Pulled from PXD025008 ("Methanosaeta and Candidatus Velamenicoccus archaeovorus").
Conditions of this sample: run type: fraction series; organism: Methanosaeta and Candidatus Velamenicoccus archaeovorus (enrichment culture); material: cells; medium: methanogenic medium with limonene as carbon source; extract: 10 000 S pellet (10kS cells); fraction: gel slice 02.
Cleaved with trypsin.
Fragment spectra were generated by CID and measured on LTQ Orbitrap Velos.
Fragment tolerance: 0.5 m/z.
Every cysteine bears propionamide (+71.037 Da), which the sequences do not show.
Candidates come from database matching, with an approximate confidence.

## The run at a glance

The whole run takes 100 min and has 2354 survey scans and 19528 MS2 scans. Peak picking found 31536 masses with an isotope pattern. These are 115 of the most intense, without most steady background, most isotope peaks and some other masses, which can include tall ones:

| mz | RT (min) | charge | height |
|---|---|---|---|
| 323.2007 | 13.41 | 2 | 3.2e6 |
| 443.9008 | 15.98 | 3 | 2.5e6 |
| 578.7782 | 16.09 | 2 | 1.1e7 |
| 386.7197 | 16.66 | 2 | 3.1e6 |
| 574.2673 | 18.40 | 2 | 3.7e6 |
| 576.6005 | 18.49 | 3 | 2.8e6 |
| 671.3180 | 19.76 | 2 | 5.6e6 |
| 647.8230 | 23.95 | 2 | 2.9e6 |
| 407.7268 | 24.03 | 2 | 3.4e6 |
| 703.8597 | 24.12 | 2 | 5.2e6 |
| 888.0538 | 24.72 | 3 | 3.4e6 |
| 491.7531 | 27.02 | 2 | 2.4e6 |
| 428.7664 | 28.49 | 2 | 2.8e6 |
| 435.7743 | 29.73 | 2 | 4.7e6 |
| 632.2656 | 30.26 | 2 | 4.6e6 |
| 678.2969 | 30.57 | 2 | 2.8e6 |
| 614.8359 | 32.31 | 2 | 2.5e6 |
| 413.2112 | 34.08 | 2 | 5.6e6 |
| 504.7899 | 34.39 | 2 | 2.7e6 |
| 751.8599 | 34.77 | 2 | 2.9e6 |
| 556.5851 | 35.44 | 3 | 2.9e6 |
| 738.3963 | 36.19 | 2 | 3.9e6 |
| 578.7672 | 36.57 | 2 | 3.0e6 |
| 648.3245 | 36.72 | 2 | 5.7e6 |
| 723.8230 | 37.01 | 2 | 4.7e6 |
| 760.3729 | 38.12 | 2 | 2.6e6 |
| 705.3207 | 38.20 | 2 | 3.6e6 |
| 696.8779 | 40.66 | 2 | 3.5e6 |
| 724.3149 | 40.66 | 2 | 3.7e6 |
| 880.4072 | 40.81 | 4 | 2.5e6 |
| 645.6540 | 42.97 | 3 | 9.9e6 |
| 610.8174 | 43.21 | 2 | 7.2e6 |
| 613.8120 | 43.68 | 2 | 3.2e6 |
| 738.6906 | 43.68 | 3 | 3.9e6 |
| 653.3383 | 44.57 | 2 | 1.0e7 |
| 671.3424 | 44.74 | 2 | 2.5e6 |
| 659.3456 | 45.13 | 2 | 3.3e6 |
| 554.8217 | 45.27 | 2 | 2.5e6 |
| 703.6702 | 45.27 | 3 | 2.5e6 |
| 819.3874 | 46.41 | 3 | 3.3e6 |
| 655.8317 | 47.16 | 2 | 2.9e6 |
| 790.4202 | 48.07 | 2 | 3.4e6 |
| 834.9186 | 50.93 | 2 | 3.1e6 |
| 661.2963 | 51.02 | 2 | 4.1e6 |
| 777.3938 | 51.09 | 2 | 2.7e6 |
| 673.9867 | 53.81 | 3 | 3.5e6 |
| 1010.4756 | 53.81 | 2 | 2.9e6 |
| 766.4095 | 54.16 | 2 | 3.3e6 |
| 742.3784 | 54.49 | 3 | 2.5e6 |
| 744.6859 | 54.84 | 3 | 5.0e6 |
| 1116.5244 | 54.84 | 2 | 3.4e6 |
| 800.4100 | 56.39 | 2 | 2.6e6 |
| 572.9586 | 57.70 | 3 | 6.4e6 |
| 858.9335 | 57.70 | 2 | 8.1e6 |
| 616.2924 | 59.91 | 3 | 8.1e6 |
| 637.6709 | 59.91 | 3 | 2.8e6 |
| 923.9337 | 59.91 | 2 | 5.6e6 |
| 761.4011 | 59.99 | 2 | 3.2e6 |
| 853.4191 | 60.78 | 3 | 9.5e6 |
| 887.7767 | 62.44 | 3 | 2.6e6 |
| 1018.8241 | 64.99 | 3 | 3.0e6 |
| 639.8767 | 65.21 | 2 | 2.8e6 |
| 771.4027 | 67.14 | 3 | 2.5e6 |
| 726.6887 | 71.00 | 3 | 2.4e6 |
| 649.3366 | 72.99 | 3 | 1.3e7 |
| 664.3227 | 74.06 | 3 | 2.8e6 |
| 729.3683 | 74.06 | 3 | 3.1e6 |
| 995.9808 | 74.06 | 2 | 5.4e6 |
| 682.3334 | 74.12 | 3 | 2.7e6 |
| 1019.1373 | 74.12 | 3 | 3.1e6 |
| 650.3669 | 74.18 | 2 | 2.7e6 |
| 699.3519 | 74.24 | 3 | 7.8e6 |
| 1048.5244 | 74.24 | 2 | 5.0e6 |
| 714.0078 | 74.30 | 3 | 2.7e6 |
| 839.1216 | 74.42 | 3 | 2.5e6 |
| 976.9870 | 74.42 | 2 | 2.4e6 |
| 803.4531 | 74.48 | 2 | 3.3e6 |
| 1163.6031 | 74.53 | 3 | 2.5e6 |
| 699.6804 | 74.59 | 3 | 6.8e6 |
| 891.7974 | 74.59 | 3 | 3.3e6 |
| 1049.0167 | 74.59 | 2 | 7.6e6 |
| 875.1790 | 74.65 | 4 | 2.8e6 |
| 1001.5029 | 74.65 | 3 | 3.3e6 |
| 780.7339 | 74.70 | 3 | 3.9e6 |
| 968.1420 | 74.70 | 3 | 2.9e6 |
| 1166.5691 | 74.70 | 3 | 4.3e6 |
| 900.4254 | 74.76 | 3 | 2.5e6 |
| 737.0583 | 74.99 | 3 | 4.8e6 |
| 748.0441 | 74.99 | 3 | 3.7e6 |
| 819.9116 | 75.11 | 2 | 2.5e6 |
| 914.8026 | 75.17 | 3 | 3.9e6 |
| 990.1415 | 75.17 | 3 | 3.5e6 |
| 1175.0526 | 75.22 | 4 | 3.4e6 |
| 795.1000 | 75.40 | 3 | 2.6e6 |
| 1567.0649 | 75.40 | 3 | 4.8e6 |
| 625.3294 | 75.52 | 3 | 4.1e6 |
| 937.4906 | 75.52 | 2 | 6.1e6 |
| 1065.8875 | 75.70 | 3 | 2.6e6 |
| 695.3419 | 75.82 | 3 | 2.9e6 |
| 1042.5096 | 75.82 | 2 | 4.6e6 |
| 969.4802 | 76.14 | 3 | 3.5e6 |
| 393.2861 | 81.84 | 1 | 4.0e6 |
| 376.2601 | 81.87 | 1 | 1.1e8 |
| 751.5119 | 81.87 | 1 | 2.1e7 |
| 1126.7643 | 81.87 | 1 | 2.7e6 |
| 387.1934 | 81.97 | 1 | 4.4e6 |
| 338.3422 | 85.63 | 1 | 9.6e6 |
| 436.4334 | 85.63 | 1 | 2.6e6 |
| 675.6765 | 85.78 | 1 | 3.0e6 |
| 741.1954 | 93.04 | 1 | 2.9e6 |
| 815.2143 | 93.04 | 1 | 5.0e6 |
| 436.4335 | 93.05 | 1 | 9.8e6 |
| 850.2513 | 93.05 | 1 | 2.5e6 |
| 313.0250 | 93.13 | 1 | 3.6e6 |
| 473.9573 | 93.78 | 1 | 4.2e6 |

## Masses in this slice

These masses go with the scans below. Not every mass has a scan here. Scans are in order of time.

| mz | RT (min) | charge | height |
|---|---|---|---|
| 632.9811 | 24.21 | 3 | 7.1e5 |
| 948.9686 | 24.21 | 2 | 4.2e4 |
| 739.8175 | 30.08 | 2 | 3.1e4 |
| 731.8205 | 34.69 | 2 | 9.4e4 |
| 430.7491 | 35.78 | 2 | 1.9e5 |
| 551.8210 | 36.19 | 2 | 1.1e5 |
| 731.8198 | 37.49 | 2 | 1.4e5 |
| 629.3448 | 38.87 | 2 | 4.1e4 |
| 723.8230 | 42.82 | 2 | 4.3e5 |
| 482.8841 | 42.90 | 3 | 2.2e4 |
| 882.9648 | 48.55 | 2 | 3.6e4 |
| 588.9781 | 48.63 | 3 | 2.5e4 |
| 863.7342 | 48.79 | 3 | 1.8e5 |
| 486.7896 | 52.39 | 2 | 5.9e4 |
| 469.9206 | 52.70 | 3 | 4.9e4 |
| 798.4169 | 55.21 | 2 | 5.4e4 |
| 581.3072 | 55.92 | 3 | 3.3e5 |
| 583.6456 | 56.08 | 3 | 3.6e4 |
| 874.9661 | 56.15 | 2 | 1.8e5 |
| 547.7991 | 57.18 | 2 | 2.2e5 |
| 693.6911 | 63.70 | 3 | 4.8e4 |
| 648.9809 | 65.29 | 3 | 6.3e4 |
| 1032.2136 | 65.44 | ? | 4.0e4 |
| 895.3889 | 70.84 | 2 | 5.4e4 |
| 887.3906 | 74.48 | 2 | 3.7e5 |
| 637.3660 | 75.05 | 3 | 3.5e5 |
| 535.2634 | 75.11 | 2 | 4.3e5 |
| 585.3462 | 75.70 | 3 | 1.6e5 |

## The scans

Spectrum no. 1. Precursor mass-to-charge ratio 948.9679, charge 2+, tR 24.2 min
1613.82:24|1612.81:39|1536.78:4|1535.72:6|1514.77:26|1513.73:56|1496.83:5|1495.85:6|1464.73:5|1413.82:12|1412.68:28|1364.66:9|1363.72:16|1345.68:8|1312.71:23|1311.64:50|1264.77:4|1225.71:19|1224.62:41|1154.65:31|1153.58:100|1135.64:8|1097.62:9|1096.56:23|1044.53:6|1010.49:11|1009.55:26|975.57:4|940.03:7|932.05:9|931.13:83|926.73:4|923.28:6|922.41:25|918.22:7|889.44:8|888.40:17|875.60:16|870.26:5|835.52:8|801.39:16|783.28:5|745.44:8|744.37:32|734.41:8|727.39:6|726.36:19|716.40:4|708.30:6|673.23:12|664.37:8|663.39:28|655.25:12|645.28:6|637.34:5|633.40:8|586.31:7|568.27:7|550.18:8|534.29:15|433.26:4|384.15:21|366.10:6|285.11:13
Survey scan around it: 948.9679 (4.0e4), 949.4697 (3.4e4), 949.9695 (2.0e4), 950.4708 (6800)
Shortlist:
1. FHVTTSAGSSSTTVTAGGTK | high
Annotated peaks:
y13: 1153.58
y17: 1513.73
y15: 1311.64
y14: 1224.62
y18: 1612.81
b7: 744.37
y13 isotope: 1154.65
y16: 1412.68
y17 isotope: 1514.77
y11: 1009.55
y10: 922.41
y18 isotope: 1613.82
y12: 1096.56
y15 isotope: 1312.71
b3: 384.15
b7-H2O: 726.36
y14 isotope: 1225.71
b9: 888.40
b14: 1363.72
b8: 801.39
y19++: 875.60
y6: 534.29
b2: 285.11
b6-H2O: 655.25
b6: 673.23
y16 isotope: 1413.82
y11 isotope: 1010.49
y12 isotope: 1097.62
b14 isotope: 1364.66
y9: 835.52
b9 isotope: 889.44
b14-H2O: 1345.68
b7 isotope: 745.44
y8: 734.41
y7: 633.40
b5-H2O: 568.27
b5: 586.31
precursor-H2O++: 940.03
b16: 1535.72
y10 isotope: 923.28
a6: 645.28
b11-H2O: 1044.53
b3-H2O: 366.10
y17-H2O: 1495.85
b15: 1464.73
b8-H2O: 783.28
y17-H2O isotope: 1496.83
y5: 433.26
b13: 1264.77
b10: 975.57
b16 isotope: 1536.78

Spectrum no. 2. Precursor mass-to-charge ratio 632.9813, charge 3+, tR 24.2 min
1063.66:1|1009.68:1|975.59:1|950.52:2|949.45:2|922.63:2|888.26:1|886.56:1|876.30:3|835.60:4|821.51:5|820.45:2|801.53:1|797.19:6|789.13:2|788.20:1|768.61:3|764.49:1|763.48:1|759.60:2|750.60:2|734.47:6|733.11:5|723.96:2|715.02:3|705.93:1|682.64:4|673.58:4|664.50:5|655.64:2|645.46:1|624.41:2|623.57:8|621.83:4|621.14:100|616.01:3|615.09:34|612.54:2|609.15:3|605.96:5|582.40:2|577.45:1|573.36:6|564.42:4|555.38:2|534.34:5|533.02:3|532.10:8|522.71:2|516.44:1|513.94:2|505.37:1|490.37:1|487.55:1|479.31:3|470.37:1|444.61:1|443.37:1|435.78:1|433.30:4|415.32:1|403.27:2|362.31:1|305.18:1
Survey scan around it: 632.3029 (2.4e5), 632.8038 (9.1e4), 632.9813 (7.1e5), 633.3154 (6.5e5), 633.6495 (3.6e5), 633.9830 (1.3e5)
Same neutral mass as scan 1, at another charge and at about the same time. Shared peaks include that scan's y5, y6, y8, y9 and y10.
Shortlist:
1. FHVTTSAGSSSTTVTAGGTK | high
Annotated peaks:
b11++: 532.10
b13-H2O++: 623.57
y8: 734.47
b12-H2O++: 573.36
y6: 534.34
b15++: 733.11
y9: 835.60
y5: 433.30
b10-H2O++: 479.31
b16++: 768.61
y10: 922.63

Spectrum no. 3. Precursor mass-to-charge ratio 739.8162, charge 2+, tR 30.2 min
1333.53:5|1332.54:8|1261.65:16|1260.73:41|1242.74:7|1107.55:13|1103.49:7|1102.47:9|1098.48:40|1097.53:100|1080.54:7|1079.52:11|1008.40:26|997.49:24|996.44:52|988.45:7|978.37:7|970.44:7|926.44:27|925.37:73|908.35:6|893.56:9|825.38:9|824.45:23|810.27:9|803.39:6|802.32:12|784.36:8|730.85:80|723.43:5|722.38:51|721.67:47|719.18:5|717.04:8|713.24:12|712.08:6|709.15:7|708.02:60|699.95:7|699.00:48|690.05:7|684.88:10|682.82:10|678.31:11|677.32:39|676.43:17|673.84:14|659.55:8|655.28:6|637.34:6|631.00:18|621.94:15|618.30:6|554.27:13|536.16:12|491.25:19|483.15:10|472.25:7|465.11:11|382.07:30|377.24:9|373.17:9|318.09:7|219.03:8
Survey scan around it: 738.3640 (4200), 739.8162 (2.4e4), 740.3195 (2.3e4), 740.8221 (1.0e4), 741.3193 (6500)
Shortlist:
1. M(ox)AYTATM(ox)WNTEK | high
Annotated peaks:
y9: 1097.53
precursor-H2O++: 730.85
y7: 925.37
y8: 996.44
y10: 1260.73
y9 isotope: 1098.48
y5: 677.32
b3: 382.07
y7 isotope: 926.44
y8 isotope: 997.49
y6: 824.45
y4: 491.25
y10++: 631.00
y10 isotope: 1261.65
y10-H2O++: 621.94
b5: 554.27
b7: 802.32
b5-H2O: 536.16
y9-H2O: 1079.52
b4-H2O: 465.11
y5 isotope: 678.31
b4: 483.15
y6 isotope: 825.38
b9: 1102.47
y3: 377.24
b11: 1332.54
b7-H2O: 784.36
b2: 219.03
b9 isotope: 1103.49
b8: 988.45
y8-H2O: 978.37
b8-H2O: 970.44
b6: 655.28
y7-NH3: 908.35
b6-H2O: 637.34
b7 isotope: 803.39
b11 isotope: 1333.53

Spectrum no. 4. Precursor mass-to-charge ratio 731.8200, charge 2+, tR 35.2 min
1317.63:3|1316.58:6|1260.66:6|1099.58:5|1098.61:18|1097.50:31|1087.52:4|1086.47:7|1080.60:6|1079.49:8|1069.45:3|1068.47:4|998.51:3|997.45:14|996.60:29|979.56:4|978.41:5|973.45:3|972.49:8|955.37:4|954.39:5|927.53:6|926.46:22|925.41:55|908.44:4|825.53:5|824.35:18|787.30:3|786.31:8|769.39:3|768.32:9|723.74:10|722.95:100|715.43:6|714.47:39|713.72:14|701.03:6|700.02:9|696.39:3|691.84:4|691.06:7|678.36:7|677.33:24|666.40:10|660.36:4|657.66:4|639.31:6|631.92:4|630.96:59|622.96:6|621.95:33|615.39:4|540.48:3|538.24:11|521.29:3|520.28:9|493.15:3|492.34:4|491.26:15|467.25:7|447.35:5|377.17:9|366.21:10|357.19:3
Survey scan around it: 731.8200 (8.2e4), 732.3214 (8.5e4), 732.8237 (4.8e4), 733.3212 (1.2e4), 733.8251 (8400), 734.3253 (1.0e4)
Compared with scan 3, this peptide measures about 15.99 Da lighter. Recurring here: scan 3's y4, y5, y6, y7, y8, y9, y10 and y10++. Moved by the same mass: scan 3's b3 to 366.21, b4 to 467.25, b5 to 538.24, b6 to 639.31, b7 to 786.31.
Shortlist:
1. MAYTATM(ox)WNTEK | high
Annotated peaks:
precursor-H2O++: 722.95
y10++: 630.96
y7: 925.41
y10-H2O++: 621.95
y9: 1097.50
y8: 996.60
y5: 677.33
y7 isotope: 926.46
y9 isotope: 1098.61
y6: 824.35
y4: 491.26
y8 isotope: 997.45
b5: 538.24
y11++: 666.40
b3: 366.21
b7-H2O: 768.32
y3: 377.17
b5-H2O: 520.28
b7: 786.31
b8: 972.49
y9-H2O: 1079.49
b4: 467.25
y5 isotope: 678.36
b9: 1086.47
y9-H2O isotope: 1080.60
y10: 1260.66
b11: 1316.58
b6: 639.31
b8-H2O: 954.39
y6 isotope: 825.53
y8-H2O: 978.41
y4 isotope: 492.34
y7-NH3: 908.44
y5-NH3: 660.36
b8-H2O isotope: 955.37
b9 isotope: 1087.52
b9-H2O: 1068.47
y8-H2O isotope: 979.56
b5-H2O isotope: 521.29
b7 isotope: 787.30
b8 isotope: 973.45
b11 isotope: 1317.63
b7-H2O isotope: 769.39

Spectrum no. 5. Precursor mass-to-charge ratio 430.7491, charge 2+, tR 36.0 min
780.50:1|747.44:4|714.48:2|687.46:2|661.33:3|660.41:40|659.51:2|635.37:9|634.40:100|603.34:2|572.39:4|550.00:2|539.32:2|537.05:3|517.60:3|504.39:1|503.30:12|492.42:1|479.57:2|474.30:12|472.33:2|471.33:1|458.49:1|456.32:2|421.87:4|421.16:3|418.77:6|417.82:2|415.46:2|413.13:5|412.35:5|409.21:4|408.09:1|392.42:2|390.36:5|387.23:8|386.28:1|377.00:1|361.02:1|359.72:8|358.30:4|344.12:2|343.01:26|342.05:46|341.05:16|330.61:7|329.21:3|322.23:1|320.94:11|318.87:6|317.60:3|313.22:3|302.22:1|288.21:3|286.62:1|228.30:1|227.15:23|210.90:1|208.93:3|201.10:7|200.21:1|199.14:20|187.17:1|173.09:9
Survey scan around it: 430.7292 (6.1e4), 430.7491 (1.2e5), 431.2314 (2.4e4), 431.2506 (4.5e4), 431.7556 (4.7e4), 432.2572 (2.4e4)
Shortlist:
1. LLMIQDK | high
Annotated peaks:
y5: 634.40
b2: 227.15
a2: 199.14
y4: 503.30
y5 isotope: 635.37
y3: 390.36
y6: 747.44
b3: 358.30
precursor-H2O++: 421.87
y4 isotope: 504.39

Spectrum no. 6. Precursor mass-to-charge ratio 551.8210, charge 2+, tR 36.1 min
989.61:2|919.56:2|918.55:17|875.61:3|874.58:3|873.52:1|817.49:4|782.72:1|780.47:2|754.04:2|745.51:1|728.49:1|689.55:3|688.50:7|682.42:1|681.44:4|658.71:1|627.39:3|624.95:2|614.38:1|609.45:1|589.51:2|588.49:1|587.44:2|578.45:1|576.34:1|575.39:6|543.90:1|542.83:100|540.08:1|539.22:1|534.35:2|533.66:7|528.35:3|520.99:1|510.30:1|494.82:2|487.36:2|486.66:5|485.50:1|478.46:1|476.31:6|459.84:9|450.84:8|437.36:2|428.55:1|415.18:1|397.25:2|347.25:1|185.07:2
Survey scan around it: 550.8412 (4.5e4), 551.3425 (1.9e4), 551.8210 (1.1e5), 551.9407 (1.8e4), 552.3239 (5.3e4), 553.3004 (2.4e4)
Shortlist:
1. IATELVEVTK | high
Annotated peaks:
precursor-H2O++: 542.83
y8: 918.55
y8++: 459.84
y8-H2O++: 450.84
y6: 688.50
y5: 575.39
y4: 476.31
y7: 817.49
b5: 528.35
b6: 627.39
y6 isotope: 689.55
y8 isotope: 919.56
y9: 989.61
y5 isotope: 576.34

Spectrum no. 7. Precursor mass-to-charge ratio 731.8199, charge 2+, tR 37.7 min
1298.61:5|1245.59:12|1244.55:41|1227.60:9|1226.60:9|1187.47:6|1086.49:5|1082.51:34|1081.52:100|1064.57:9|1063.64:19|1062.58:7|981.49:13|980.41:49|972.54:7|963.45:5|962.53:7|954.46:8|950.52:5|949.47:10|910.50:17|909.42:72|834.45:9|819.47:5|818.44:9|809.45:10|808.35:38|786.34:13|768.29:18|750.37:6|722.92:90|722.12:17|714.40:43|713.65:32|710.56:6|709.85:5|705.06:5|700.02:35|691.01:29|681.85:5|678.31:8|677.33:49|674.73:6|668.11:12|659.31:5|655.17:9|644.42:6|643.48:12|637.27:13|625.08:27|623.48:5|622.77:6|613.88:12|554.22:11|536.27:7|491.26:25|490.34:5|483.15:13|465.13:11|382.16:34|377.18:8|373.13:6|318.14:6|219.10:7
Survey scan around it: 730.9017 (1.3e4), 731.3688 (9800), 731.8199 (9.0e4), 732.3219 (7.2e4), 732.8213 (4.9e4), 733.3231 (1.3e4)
Same precursor as scan 4, but 2 min later. A modification may sit on another residue here, which would move the fragments between the two sites. Recurring here: that scan's b7, b8, b9, y3, y4 and y5.
Shortlist:
1. M(ox)AYTATMWNTEK | high
Annotated peaks:
y9: 1081.52
precursor-H2O++: 722.92
y7: 909.42
y5: 677.33
y8: 980.41
y10: 1244.55
y6: 808.35
b3: 382.16
y9 isotope: 1082.51
y4: 491.26
b7-H2O: 768.29
y7 isotope: 910.50
b4: 483.15
b7: 786.34
b6-H2O: 637.27
y8 isotope: 981.49
y10-H2O++: 613.88
y10 isotope: 1245.59
b4-H2O: 465.13
b5: 554.22
y6 isotope: 809.45
y10-H2O: 1226.60
b6: 655.17
y10-H2O isotope: 1227.60
y3: 377.18
b8-H2O: 954.46
y5 isotope: 678.31
y8-H2O: 962.53
b5-H2O: 536.27
b2: 219.10
b8: 972.54
y10++: 622.77
b10: 1187.47
b9: 1086.49
y5-H2O: 659.31

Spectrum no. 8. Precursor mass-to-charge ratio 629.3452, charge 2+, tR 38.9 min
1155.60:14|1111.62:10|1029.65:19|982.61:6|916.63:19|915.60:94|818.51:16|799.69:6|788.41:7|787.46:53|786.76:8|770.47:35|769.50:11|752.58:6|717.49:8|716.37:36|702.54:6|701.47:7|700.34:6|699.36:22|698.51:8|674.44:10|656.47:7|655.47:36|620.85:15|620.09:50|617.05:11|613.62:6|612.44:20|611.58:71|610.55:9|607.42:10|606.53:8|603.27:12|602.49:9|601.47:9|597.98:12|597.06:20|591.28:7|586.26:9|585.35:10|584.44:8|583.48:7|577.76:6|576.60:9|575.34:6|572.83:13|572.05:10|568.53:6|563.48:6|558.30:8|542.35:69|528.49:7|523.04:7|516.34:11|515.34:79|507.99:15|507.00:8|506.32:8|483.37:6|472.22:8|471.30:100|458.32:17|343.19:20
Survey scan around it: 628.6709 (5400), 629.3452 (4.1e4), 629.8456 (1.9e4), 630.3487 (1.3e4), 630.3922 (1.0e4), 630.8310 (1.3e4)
Shortlist:
1. LDNPYLAPQVK | high
Annotated peaks:
y4: 471.30
y8: 915.60
y9++: 515.34
y5: 542.35
b7: 787.46
precursor-H2O++: 620.09
y6: 655.47
b6: 716.37
b6-NH3: 699.36
b3: 343.19
y9: 1029.65
y8 isotope: 916.63
y8++: 458.32
y7: 818.51
y10++: 572.83
b5: 603.27
b7-H2O: 769.50
b10: 1111.62
b5-H2O: 585.35
y4 isotope: 472.22
b6 isotope: 717.49
b7 isotope: 788.41
y6 isotope: 656.47
b6-NH3 isotope: 700.34
a5: 575.34

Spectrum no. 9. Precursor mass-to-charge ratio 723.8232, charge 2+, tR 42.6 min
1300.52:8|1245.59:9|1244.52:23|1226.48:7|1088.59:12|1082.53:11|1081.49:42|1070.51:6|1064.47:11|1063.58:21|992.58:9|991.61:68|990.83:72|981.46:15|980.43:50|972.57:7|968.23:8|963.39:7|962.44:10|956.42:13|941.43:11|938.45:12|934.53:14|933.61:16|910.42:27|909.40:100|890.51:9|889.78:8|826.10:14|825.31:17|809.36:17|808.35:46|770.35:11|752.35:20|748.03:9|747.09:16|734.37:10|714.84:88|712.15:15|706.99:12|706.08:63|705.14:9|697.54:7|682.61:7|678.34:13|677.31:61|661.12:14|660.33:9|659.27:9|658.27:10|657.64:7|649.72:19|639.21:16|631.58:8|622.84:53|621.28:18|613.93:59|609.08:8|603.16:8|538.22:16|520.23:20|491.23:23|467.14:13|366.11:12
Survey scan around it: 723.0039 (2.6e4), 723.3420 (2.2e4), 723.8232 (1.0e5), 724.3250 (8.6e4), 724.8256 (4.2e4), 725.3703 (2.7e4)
Against scan 7, the neutral mass is about 15.99 Da lighter. Shared peaks include scan 7's y4, y5, y6, y7, y8, y9, y10 and y10++. Shifted by that mass: scan 7's b3 to 366.11, b4 to 467.14, b5 to 538.22, b6 to 639.21, b7 to 770.35.
Shortlist:
1. MAYTATMWNTEK | high
Annotated peaks:
y7: 909.40
precursor-H2O++: 714.84
y5: 677.31
y10-H2O++: 613.93
y10++: 622.84
y8: 980.43
y6: 808.35
y9: 1081.49
y7 isotope: 910.42
y4: 491.23
y10: 1244.52
b5-H2O: 520.23
b7-H2O: 752.35
b6-H2O: 621.28
y6 isotope: 809.36
b6: 639.21
b5: 538.22
y8 isotope: 981.46
y5 isotope: 678.34
b8: 956.42
b4: 467.14
b8-H2O: 938.45
b3: 366.11
b7: 770.35
y9 isotope: 1082.53
y11++: 658.27
y8-H2O: 962.44
y5-NH3: 660.33
y10 isotope: 1245.59
b11: 1300.52
y10-H2O: 1226.48
b9: 1070.51

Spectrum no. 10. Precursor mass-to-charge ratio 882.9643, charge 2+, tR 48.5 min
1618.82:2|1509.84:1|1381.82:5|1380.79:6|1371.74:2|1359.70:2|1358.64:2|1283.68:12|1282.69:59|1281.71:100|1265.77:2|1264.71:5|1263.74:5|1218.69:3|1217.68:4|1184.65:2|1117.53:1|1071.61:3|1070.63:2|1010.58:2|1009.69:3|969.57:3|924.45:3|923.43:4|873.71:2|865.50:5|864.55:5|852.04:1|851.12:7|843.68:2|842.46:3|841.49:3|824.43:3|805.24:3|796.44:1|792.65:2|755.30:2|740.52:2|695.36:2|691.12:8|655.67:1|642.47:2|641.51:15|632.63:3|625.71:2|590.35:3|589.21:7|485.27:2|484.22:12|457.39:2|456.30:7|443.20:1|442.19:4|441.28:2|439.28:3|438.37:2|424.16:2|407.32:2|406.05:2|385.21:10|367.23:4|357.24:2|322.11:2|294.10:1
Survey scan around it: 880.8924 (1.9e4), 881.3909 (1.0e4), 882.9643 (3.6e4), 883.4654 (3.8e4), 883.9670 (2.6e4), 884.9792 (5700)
Shortlist:
1. VGVEVPNTQTSM(ox)VFLK | high
Annotated peaks:
y11: 1281.71
y11 isotope: 1282.69
y11++: 641.51
b5: 484.22
b4: 385.21
y12++: 691.12
a5: 456.30
y12: 1380.79
y11-H2O: 1263.74
y12 isotope: 1381.82
b4-H2O: 367.23
y7: 841.49
y8: 969.57
y9: 1070.63
y3: 407.32
y6: 740.52
y10: 1184.65
b15: 1618.82
b7: 695.36
b8: 796.44

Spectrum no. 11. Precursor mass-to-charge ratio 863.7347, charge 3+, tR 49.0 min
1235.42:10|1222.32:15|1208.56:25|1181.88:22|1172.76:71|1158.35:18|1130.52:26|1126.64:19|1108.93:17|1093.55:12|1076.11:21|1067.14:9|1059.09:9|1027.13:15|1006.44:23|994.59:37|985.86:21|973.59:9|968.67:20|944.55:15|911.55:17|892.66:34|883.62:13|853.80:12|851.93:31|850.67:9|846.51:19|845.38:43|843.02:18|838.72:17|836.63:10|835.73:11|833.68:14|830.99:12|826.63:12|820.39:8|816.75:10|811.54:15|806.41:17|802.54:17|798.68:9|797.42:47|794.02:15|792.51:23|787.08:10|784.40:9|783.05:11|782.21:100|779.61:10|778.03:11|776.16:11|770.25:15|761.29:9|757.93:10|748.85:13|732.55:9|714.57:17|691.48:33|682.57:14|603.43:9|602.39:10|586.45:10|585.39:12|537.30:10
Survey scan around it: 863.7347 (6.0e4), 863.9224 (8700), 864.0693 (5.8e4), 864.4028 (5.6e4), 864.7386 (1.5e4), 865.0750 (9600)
Shortlist: none found

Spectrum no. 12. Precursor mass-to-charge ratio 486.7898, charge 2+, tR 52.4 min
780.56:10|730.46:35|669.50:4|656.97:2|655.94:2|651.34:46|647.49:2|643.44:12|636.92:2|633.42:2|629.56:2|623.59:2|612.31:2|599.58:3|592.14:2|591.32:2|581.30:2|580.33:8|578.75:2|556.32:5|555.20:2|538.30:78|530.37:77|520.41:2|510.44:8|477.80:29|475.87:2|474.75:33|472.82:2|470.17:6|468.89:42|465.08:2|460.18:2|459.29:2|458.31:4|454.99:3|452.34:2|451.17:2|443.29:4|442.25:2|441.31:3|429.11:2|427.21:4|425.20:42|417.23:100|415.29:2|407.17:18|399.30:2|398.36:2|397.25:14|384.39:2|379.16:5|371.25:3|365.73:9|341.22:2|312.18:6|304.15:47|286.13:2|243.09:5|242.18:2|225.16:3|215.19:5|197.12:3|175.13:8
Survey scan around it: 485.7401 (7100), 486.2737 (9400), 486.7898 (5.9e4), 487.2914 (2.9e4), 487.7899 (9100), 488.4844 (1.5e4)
Shortlist:
1. ELSLLLER | high
Annotated peaks:
y3: 417.23
b5-H2O: 538.30
y4: 530.37
y2: 304.15
b6-H2O: 651.34
b4-H2O: 425.20
y6: 730.46
precursor-H2O++: 477.80
y5: 643.44
b7-H2O: 780.56
y6++: 365.73
y1: 175.13
b3-H2O: 312.18
b2: 243.09
a2: 215.19
b5: 556.32
b4: 443.29
b6: 669.50
b2-H2O: 225.16

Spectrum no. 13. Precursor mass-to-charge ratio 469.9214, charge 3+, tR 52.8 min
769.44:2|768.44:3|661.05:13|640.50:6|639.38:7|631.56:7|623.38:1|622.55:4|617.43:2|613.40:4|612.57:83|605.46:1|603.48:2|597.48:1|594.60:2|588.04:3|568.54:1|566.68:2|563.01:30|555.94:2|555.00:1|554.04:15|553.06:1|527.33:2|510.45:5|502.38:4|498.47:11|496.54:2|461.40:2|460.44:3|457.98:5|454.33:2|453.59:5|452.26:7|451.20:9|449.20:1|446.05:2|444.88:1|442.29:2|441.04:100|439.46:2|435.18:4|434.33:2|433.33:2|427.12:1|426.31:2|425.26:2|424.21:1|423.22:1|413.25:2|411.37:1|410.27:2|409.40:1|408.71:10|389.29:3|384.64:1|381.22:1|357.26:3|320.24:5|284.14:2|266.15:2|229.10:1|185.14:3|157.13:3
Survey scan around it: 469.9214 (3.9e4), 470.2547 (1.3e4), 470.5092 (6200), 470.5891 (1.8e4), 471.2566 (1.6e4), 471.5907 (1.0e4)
Shortlist:
1. SPVENIEHIIEK | high
Annotated peaks:
y11+++ or y7++: 441.04
y10++: 612.57
y9++: 563.01
y9-H2O++: 554.04
y11++: 661.05
y8++: 498.47
y10+++: 408.71
y5: 639.38
b11++: 631.56
b9++: 510.45
y5++: 320.24
y4: 502.38
y3: 389.29
b2: 185.14
y6: 768.44
a2: 157.13
b3-H2O: 266.15
b4: 413.25

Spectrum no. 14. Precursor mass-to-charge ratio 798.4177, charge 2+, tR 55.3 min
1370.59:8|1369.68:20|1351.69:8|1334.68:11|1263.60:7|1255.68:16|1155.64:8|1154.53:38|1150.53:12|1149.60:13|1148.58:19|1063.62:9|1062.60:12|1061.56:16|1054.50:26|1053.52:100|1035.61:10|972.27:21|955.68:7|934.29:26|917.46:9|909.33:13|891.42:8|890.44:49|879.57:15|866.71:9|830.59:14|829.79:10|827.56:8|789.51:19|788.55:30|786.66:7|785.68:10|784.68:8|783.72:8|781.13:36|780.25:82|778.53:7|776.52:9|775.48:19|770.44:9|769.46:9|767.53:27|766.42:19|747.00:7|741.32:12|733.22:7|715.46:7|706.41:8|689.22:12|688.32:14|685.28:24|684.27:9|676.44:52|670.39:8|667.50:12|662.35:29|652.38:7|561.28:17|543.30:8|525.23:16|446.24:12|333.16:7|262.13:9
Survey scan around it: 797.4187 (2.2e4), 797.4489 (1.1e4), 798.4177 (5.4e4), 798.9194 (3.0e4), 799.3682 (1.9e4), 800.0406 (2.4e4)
Shortlist:
1. LINTTYDLTDLASR | high
Annotated peaks:
y9: 1053.52
y12-H2O++: 676.44
y8: 890.44
y10: 1154.53
y6: 662.35
y9 isotope: 1054.50
y12++: 685.28
y12: 1369.68
y7: 775.48
y5: 561.28
y11: 1255.68
b5-H2O: 525.23
b6-H2O: 688.32
y4: 446.24
b12: 1334.68
b9: 1035.61
b8-NH3: 917.46
y2: 262.13
y7 isotope: 776.52
y12 isotope: 1370.59
y8 isotope: 891.42
y10 isotope: 1155.64
b6: 706.41
y12-H2O: 1351.69
b11: 1263.60
y3: 333.16

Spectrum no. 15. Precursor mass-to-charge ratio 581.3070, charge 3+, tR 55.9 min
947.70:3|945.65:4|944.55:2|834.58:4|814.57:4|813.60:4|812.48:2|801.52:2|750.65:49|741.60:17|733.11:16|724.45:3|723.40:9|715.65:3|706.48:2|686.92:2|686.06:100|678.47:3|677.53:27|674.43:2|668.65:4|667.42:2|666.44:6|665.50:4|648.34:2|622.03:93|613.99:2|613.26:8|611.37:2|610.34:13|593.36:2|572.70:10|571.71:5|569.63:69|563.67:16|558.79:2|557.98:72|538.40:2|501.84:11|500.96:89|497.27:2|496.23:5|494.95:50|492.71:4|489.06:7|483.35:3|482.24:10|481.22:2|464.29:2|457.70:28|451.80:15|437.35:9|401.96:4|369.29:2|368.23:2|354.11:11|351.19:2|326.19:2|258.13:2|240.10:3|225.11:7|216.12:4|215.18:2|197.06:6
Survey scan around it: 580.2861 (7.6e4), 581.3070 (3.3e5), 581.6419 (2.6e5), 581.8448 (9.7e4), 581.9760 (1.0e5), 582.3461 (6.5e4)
Shortlist:
1. ELEQQIQAAADELRK | high
Annotated peaks:
y12++: 686.06
y11++: 622.03
y13+++ or y9++: 500.96
y10++: 557.98
y13++: 750.65
y12+++: 457.70
y13-H2O++ or b6: 741.60
y12-H2O+++: 451.80
b5-H2O: 610.34
b3-H2O: 354.11
b4-H2O: 482.24
b6-H2O: 723.40
y8++: 437.35
y11-H2O++ or y11-NH3++: 613.26
b2-H2O: 225.11
y7++: 401.96
b6-H2O isotope: 724.45
b4-H2O isotope: 483.35
b5-H2O isotope: 611.37

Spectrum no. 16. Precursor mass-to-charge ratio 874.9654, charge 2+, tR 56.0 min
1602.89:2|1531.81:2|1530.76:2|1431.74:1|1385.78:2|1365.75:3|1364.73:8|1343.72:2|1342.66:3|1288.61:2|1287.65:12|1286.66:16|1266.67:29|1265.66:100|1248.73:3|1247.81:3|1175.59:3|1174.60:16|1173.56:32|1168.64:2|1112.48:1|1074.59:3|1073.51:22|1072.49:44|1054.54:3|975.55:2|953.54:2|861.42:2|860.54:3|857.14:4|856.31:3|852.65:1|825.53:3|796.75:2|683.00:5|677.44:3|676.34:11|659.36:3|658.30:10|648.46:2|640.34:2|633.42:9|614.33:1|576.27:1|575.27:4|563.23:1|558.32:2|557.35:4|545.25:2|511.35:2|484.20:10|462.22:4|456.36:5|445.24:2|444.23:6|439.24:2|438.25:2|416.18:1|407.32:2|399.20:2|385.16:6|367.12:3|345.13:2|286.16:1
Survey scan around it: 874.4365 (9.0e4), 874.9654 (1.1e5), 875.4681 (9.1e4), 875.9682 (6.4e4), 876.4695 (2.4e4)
Against scan 10, this peptide measures about 16.00 Da lighter. Shared peaks include that scan's b4 and b5. Shifted by that mass, divided by the ion's charge: that scan's y9 to 1054.54, y10 to 1168.64, y11 to 1265.66, y11++ to 633.42, y12 to 1364.73.
Shortlist:
1. VGVEVPNTQTSMVFLK | high
Annotated peaks:
y11: 1265.66
y11 isotope: 1266.67
b5: 484.20
y11++: 633.42
y12: 1364.73
b4: 385.16
y12++: 683.00
a5: 456.36
y11-NH3: 1248.73
y9: 1054.54
y12 isotope: 1365.75
b4-H2O: 367.12
b13: 1342.66
y10: 1168.64
b13 isotope: 1343.72

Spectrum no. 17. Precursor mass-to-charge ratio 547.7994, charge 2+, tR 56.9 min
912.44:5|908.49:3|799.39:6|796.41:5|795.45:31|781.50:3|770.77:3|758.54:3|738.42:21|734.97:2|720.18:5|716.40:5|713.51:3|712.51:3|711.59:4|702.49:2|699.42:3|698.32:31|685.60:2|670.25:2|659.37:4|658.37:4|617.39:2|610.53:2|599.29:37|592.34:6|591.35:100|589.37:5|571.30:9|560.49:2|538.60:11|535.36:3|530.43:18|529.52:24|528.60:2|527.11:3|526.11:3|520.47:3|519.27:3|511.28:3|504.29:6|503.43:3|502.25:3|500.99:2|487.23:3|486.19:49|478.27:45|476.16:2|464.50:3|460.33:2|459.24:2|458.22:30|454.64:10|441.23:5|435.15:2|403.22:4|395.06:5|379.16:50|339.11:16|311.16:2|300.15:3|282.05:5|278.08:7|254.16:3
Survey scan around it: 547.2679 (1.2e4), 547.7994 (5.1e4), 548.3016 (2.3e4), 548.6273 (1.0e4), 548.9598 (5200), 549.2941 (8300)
Shortlist:
1. EGLGFIVTMK | high
Annotated peaks:
y5: 591.35
y3: 379.16
b5-H2O: 486.19
y4: 478.27
b6-H2O: 599.29
y7: 795.45
b7-H2O: 698.32
y6: 738.42
b4-H2O: 339.11
precursor-H2O++: 538.60
y8++: 454.64
y2: 278.08
y5 isotope: 592.34
b8-H2O: 799.39
b5: 504.29
b3-H2O: 282.05
y7 isotope: 796.41
b7: 716.40
a6: 589.37
b7-H2O isotope: 699.42
b5-H2O isotope: 487.23
b3: 300.15
y8: 908.49
b6: 617.39

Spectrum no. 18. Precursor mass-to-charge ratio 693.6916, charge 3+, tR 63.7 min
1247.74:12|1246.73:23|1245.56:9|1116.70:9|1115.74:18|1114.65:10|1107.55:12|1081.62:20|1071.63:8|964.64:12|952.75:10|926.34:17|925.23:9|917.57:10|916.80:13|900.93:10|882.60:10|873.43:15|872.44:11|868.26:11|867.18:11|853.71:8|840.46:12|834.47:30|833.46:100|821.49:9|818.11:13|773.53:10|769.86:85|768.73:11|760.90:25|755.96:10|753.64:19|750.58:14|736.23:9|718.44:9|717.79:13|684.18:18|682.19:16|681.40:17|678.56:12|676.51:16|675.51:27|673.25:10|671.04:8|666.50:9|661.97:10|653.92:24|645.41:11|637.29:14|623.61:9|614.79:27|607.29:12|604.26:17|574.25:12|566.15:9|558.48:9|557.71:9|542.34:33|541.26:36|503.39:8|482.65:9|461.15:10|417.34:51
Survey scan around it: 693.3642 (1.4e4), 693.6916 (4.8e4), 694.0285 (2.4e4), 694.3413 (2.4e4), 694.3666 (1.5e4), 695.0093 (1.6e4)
Shortlist:
1. FIELAAQVN(deam)GAMPEYVVAR | fairly high
Annotated peaks:
y7: 833.46
y7++: 417.34
y7 isotope: 834.47
y12++: 653.92
b12: 1246.73
y14++: 753.64
b11: 1115.74
y5: 607.29
y8: 964.64
b12 isotope: 1247.74
b6: 645.41
b8: 872.44
b7: 773.53
b11 isotope: 1116.70
b4: 503.39

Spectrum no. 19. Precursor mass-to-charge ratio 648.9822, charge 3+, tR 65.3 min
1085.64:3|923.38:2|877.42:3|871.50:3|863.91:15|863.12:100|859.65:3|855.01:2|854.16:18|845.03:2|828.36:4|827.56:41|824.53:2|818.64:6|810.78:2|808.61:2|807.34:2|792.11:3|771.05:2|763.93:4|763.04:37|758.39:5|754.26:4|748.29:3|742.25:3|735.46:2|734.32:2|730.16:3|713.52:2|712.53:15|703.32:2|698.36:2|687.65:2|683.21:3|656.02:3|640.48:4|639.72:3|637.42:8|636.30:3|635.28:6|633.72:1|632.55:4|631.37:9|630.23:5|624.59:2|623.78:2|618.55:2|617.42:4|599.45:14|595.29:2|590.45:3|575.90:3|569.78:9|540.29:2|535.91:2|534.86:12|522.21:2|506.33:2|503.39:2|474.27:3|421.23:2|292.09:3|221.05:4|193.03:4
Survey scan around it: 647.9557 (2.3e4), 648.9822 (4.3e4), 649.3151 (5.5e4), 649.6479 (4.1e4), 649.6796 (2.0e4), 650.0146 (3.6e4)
Shortlist:
1. GYAETLLEGALEDEAHAR | high
Annotated peaks:
y16++: 863.12
y15++ or y7: 827.56
y14++: 763.04
y16-H2O++: 854.16
y13++: 712.53
y11++: 599.45
y10++: 534.86
y16-H2O+++: 569.78
b6: 635.28
b2: 221.05
a2: 193.03
b6 isotope: 636.30
b8: 877.42
b7: 748.29
b3: 292.09
y12++: 656.02

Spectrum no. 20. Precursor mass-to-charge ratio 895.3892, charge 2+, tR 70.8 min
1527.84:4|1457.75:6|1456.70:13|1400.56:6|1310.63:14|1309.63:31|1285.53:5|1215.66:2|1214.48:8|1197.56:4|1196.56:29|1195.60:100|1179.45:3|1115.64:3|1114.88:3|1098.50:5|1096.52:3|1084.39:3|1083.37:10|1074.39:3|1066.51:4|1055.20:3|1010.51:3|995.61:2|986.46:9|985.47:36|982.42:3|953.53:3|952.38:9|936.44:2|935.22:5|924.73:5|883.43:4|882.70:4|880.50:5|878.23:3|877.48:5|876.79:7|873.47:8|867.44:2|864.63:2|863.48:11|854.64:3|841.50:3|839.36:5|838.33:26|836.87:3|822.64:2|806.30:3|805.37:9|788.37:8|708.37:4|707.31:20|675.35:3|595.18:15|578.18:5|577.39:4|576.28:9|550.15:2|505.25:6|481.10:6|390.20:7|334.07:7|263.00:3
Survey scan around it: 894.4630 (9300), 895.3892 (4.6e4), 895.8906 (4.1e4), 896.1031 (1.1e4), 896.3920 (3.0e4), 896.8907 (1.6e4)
Shortlist:
1. M(ox)DAFNPIFMMADSGAR | high
Annotated peaks:
y11: 1195.60
y9: 985.47
y12: 1309.63
y11 isotope: 1196.56
y8: 838.33
y7: 707.31
b5: 595.18
y12 isotope: 1310.63
y13: 1456.70
b9: 1083.37
b8: 952.38
y6: 576.28
b7: 805.37
y9 isotope: 986.46
b7-NH3: 788.37
b10: 1214.48
b3: 334.07
y4: 390.20
y13 isotope: 1457.75
b4: 481.10
b12: 1400.56
y5: 505.25
y8 isotope: 839.36
y10: 1098.50
b5-NH3: 578.18
b11: 1285.53
y6 isotope: 577.39
b9-NH3: 1066.51
y7 isotope: 708.37
y14: 1527.84
b7 isotope: 806.30
b2: 263.00
b6-NH3: 675.35
b8 isotope: 953.53
b9 isotope: 1084.39
b10 isotope: 1215.66

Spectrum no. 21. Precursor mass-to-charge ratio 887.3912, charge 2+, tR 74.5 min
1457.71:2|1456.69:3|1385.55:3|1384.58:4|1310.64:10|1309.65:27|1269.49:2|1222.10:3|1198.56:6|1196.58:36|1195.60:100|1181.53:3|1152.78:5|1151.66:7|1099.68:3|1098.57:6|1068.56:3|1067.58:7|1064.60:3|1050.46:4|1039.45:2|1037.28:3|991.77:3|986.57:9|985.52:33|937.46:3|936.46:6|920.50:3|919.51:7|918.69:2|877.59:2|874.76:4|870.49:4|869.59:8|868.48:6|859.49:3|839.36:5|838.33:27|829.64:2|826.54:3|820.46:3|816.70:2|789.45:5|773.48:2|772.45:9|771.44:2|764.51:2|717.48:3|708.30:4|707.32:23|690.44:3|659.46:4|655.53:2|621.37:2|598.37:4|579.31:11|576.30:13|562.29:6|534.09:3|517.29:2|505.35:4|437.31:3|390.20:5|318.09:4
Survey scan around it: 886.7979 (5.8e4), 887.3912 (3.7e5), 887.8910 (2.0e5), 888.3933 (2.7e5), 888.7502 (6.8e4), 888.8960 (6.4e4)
Against scan 20, this peptide measures about 16.00 Da lighter. Recurring here: scan 20's y6, y7, y8, y9, y10, y11, y12 and y13. Shifted by that mass: scan 20's b3 to 318.09, b5 to 579.31, b7 to 789.45, b8 to 936.46, b9 to 1067.58.
Shortlist:
1. MDAFNPIFMMADSGAR | high
Annotated peaks:
y11: 1195.60
y11 isotope: 1196.58
y9: 985.52
y12: 1309.65
y8: 838.33
y7: 707.32
y6: 576.30
b5: 579.31
y12 isotope: 1310.64
y9 isotope: 986.57
b7-NH3: 772.45
b8-NH3: 919.51
b9: 1067.58
b5-NH3: 562.29
b8: 936.46
y10: 1098.57
b10: 1198.56
y8 isotope: 839.36
b7: 789.45
y4: 390.20
y5: 505.35
b3: 318.09
y7 isotope: 708.30
b12: 1384.58
b9-NH3: 1050.46
y11++: 598.37
b8-NH3 isotope: 920.50
b9 isotope: 1068.56
b12 isotope: 1385.55
a4: 437.31
y13: 1456.69
y10 isotope: 1099.68
b8 isotope: 937.46
b10-NH3: 1181.53
y8-H2O: 820.46
b11: 1269.49
y12++: 655.53
b7-H2O: 771.44
b7-NH3 isotope: 773.48
y13 isotope: 1457.71
y14++: 764.51

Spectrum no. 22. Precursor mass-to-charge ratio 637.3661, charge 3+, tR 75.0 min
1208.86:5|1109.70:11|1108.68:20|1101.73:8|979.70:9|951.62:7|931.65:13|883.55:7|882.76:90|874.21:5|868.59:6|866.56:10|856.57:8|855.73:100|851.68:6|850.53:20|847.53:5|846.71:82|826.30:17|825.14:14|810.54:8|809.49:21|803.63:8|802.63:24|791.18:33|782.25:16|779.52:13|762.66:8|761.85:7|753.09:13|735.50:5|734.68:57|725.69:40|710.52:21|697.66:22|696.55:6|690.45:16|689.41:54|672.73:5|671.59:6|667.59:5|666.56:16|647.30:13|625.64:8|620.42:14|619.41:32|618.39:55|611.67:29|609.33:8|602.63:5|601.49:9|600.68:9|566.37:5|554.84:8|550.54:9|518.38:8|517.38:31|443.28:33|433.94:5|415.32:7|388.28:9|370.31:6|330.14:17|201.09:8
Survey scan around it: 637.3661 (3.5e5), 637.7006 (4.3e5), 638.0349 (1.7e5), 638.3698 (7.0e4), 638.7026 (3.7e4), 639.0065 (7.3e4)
Shortlist:
1. SLEIPAVVGLEIATEQIK | high
Annotated peaks:
y16++: 855.73
b17++: 882.76
y16-H2O++: 846.71
y14++: 734.68
y5: 618.39
y6: 689.41
y14-H2O++: 725.69
b4: 443.28
y15++: 791.18
y4: 517.38
b12++: 611.67
y7: 802.63
b14++: 697.66
b8: 809.49
b7: 710.52
b11: 1108.68
b3: 330.14
b16++: 826.30
y15-H2O++: 782.25
y6 isotope: 690.45
y8: 931.65
b13++: 647.30
b15-H2O++: 753.09
b11 isotope: 1109.70
b9: 866.56
b10: 979.70
y3: 388.28
y4 isotope: 518.38
b11++: 554.84
b2: 201.09
y10: 1101.73
y7 isotope: 803.63
b8 isotope: 810.54
a4: 415.32
y3-H2O: 370.31
b9++: 433.94

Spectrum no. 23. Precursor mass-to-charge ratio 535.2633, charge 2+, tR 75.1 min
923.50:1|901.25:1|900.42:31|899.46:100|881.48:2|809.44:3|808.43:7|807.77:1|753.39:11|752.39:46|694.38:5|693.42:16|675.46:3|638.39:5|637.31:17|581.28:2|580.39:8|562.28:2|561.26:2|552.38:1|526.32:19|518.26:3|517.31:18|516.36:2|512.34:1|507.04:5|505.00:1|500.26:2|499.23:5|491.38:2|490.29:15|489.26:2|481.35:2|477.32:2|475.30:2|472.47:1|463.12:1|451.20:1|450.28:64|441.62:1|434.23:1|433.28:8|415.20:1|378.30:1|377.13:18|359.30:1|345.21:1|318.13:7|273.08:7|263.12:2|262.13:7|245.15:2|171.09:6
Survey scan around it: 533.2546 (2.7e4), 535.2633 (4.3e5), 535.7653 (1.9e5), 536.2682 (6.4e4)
Shortlist:
1. GLFDFLDDK | high
Annotated peaks:
y7: 899.46
y7++: 450.28
y6: 752.39
y7 isotope: 900.42
precursor-H2O++: 526.32
y3: 377.13
y5: 637.31
b6: 693.42
y4: 490.29
y6 isotope: 753.39
b5: 580.39
b4: 433.28
b7: 808.43
y2: 262.13
b3: 318.13
b2: 171.09
y5 isotope: 638.39
b6 isotope: 694.38
y8++: 507.04
b7 isotope: 809.44
b6-H2O: 675.46
y4 isotope: 491.38
b5 isotope: 581.28
b4 isotope: 434.23
y3 isotope: 378.30

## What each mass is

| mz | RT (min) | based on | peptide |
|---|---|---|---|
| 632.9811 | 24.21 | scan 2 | FHVTTSAGSSSTTVTAGGTK |
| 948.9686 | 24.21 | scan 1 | FHVTTSAGSSSTTVTAGGTK |
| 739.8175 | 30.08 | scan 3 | M(ox)AYTATM(ox)WNTEK |
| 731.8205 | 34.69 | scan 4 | MAYTATM(ox)WNTEK |
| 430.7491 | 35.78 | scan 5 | LLMIQDK |
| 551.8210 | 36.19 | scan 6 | IATELVEVTK |
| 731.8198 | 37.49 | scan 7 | M(ox)AYTATMWNTEK |
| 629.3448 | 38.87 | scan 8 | LDNPYLAPQVK |
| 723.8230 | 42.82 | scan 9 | MAYTATMWNTEK |
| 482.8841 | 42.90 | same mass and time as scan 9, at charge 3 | MAYTATMWNTEK |
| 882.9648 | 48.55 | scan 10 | VGVEVPNTQTSM(ox)VFLK |
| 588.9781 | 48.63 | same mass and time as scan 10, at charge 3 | VGVEVPNTQTSM(ox)VFLK |
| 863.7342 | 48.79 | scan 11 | no label |
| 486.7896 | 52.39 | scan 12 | ELSLLLER |
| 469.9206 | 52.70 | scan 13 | SPVENIEHIIEK |
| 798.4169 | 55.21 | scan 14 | LINTTYDLTDLASR |
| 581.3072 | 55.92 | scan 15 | ELEQQIQAAADELRK |
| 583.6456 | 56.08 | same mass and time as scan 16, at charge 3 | VGVEVPNTQTSMVFLK |
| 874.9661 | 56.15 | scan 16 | VGVEVPNTQTSMVFLK |
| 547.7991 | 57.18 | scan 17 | EGLGFIVTMK |
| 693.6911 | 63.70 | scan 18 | FIELAAQVN(deam)GAMPEYVVAR |
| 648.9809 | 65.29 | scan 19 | GYAETLLEGALEDEAHAR |
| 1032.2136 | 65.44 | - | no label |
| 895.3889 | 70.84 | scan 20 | M(ox)DAFNPIFMMADSGAR |
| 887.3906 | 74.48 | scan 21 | MDAFNPIFMMADSGAR |
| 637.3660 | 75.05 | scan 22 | SLEIPAVVGLEIATEQIK |
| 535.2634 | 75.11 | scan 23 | GLFDFLDDK |
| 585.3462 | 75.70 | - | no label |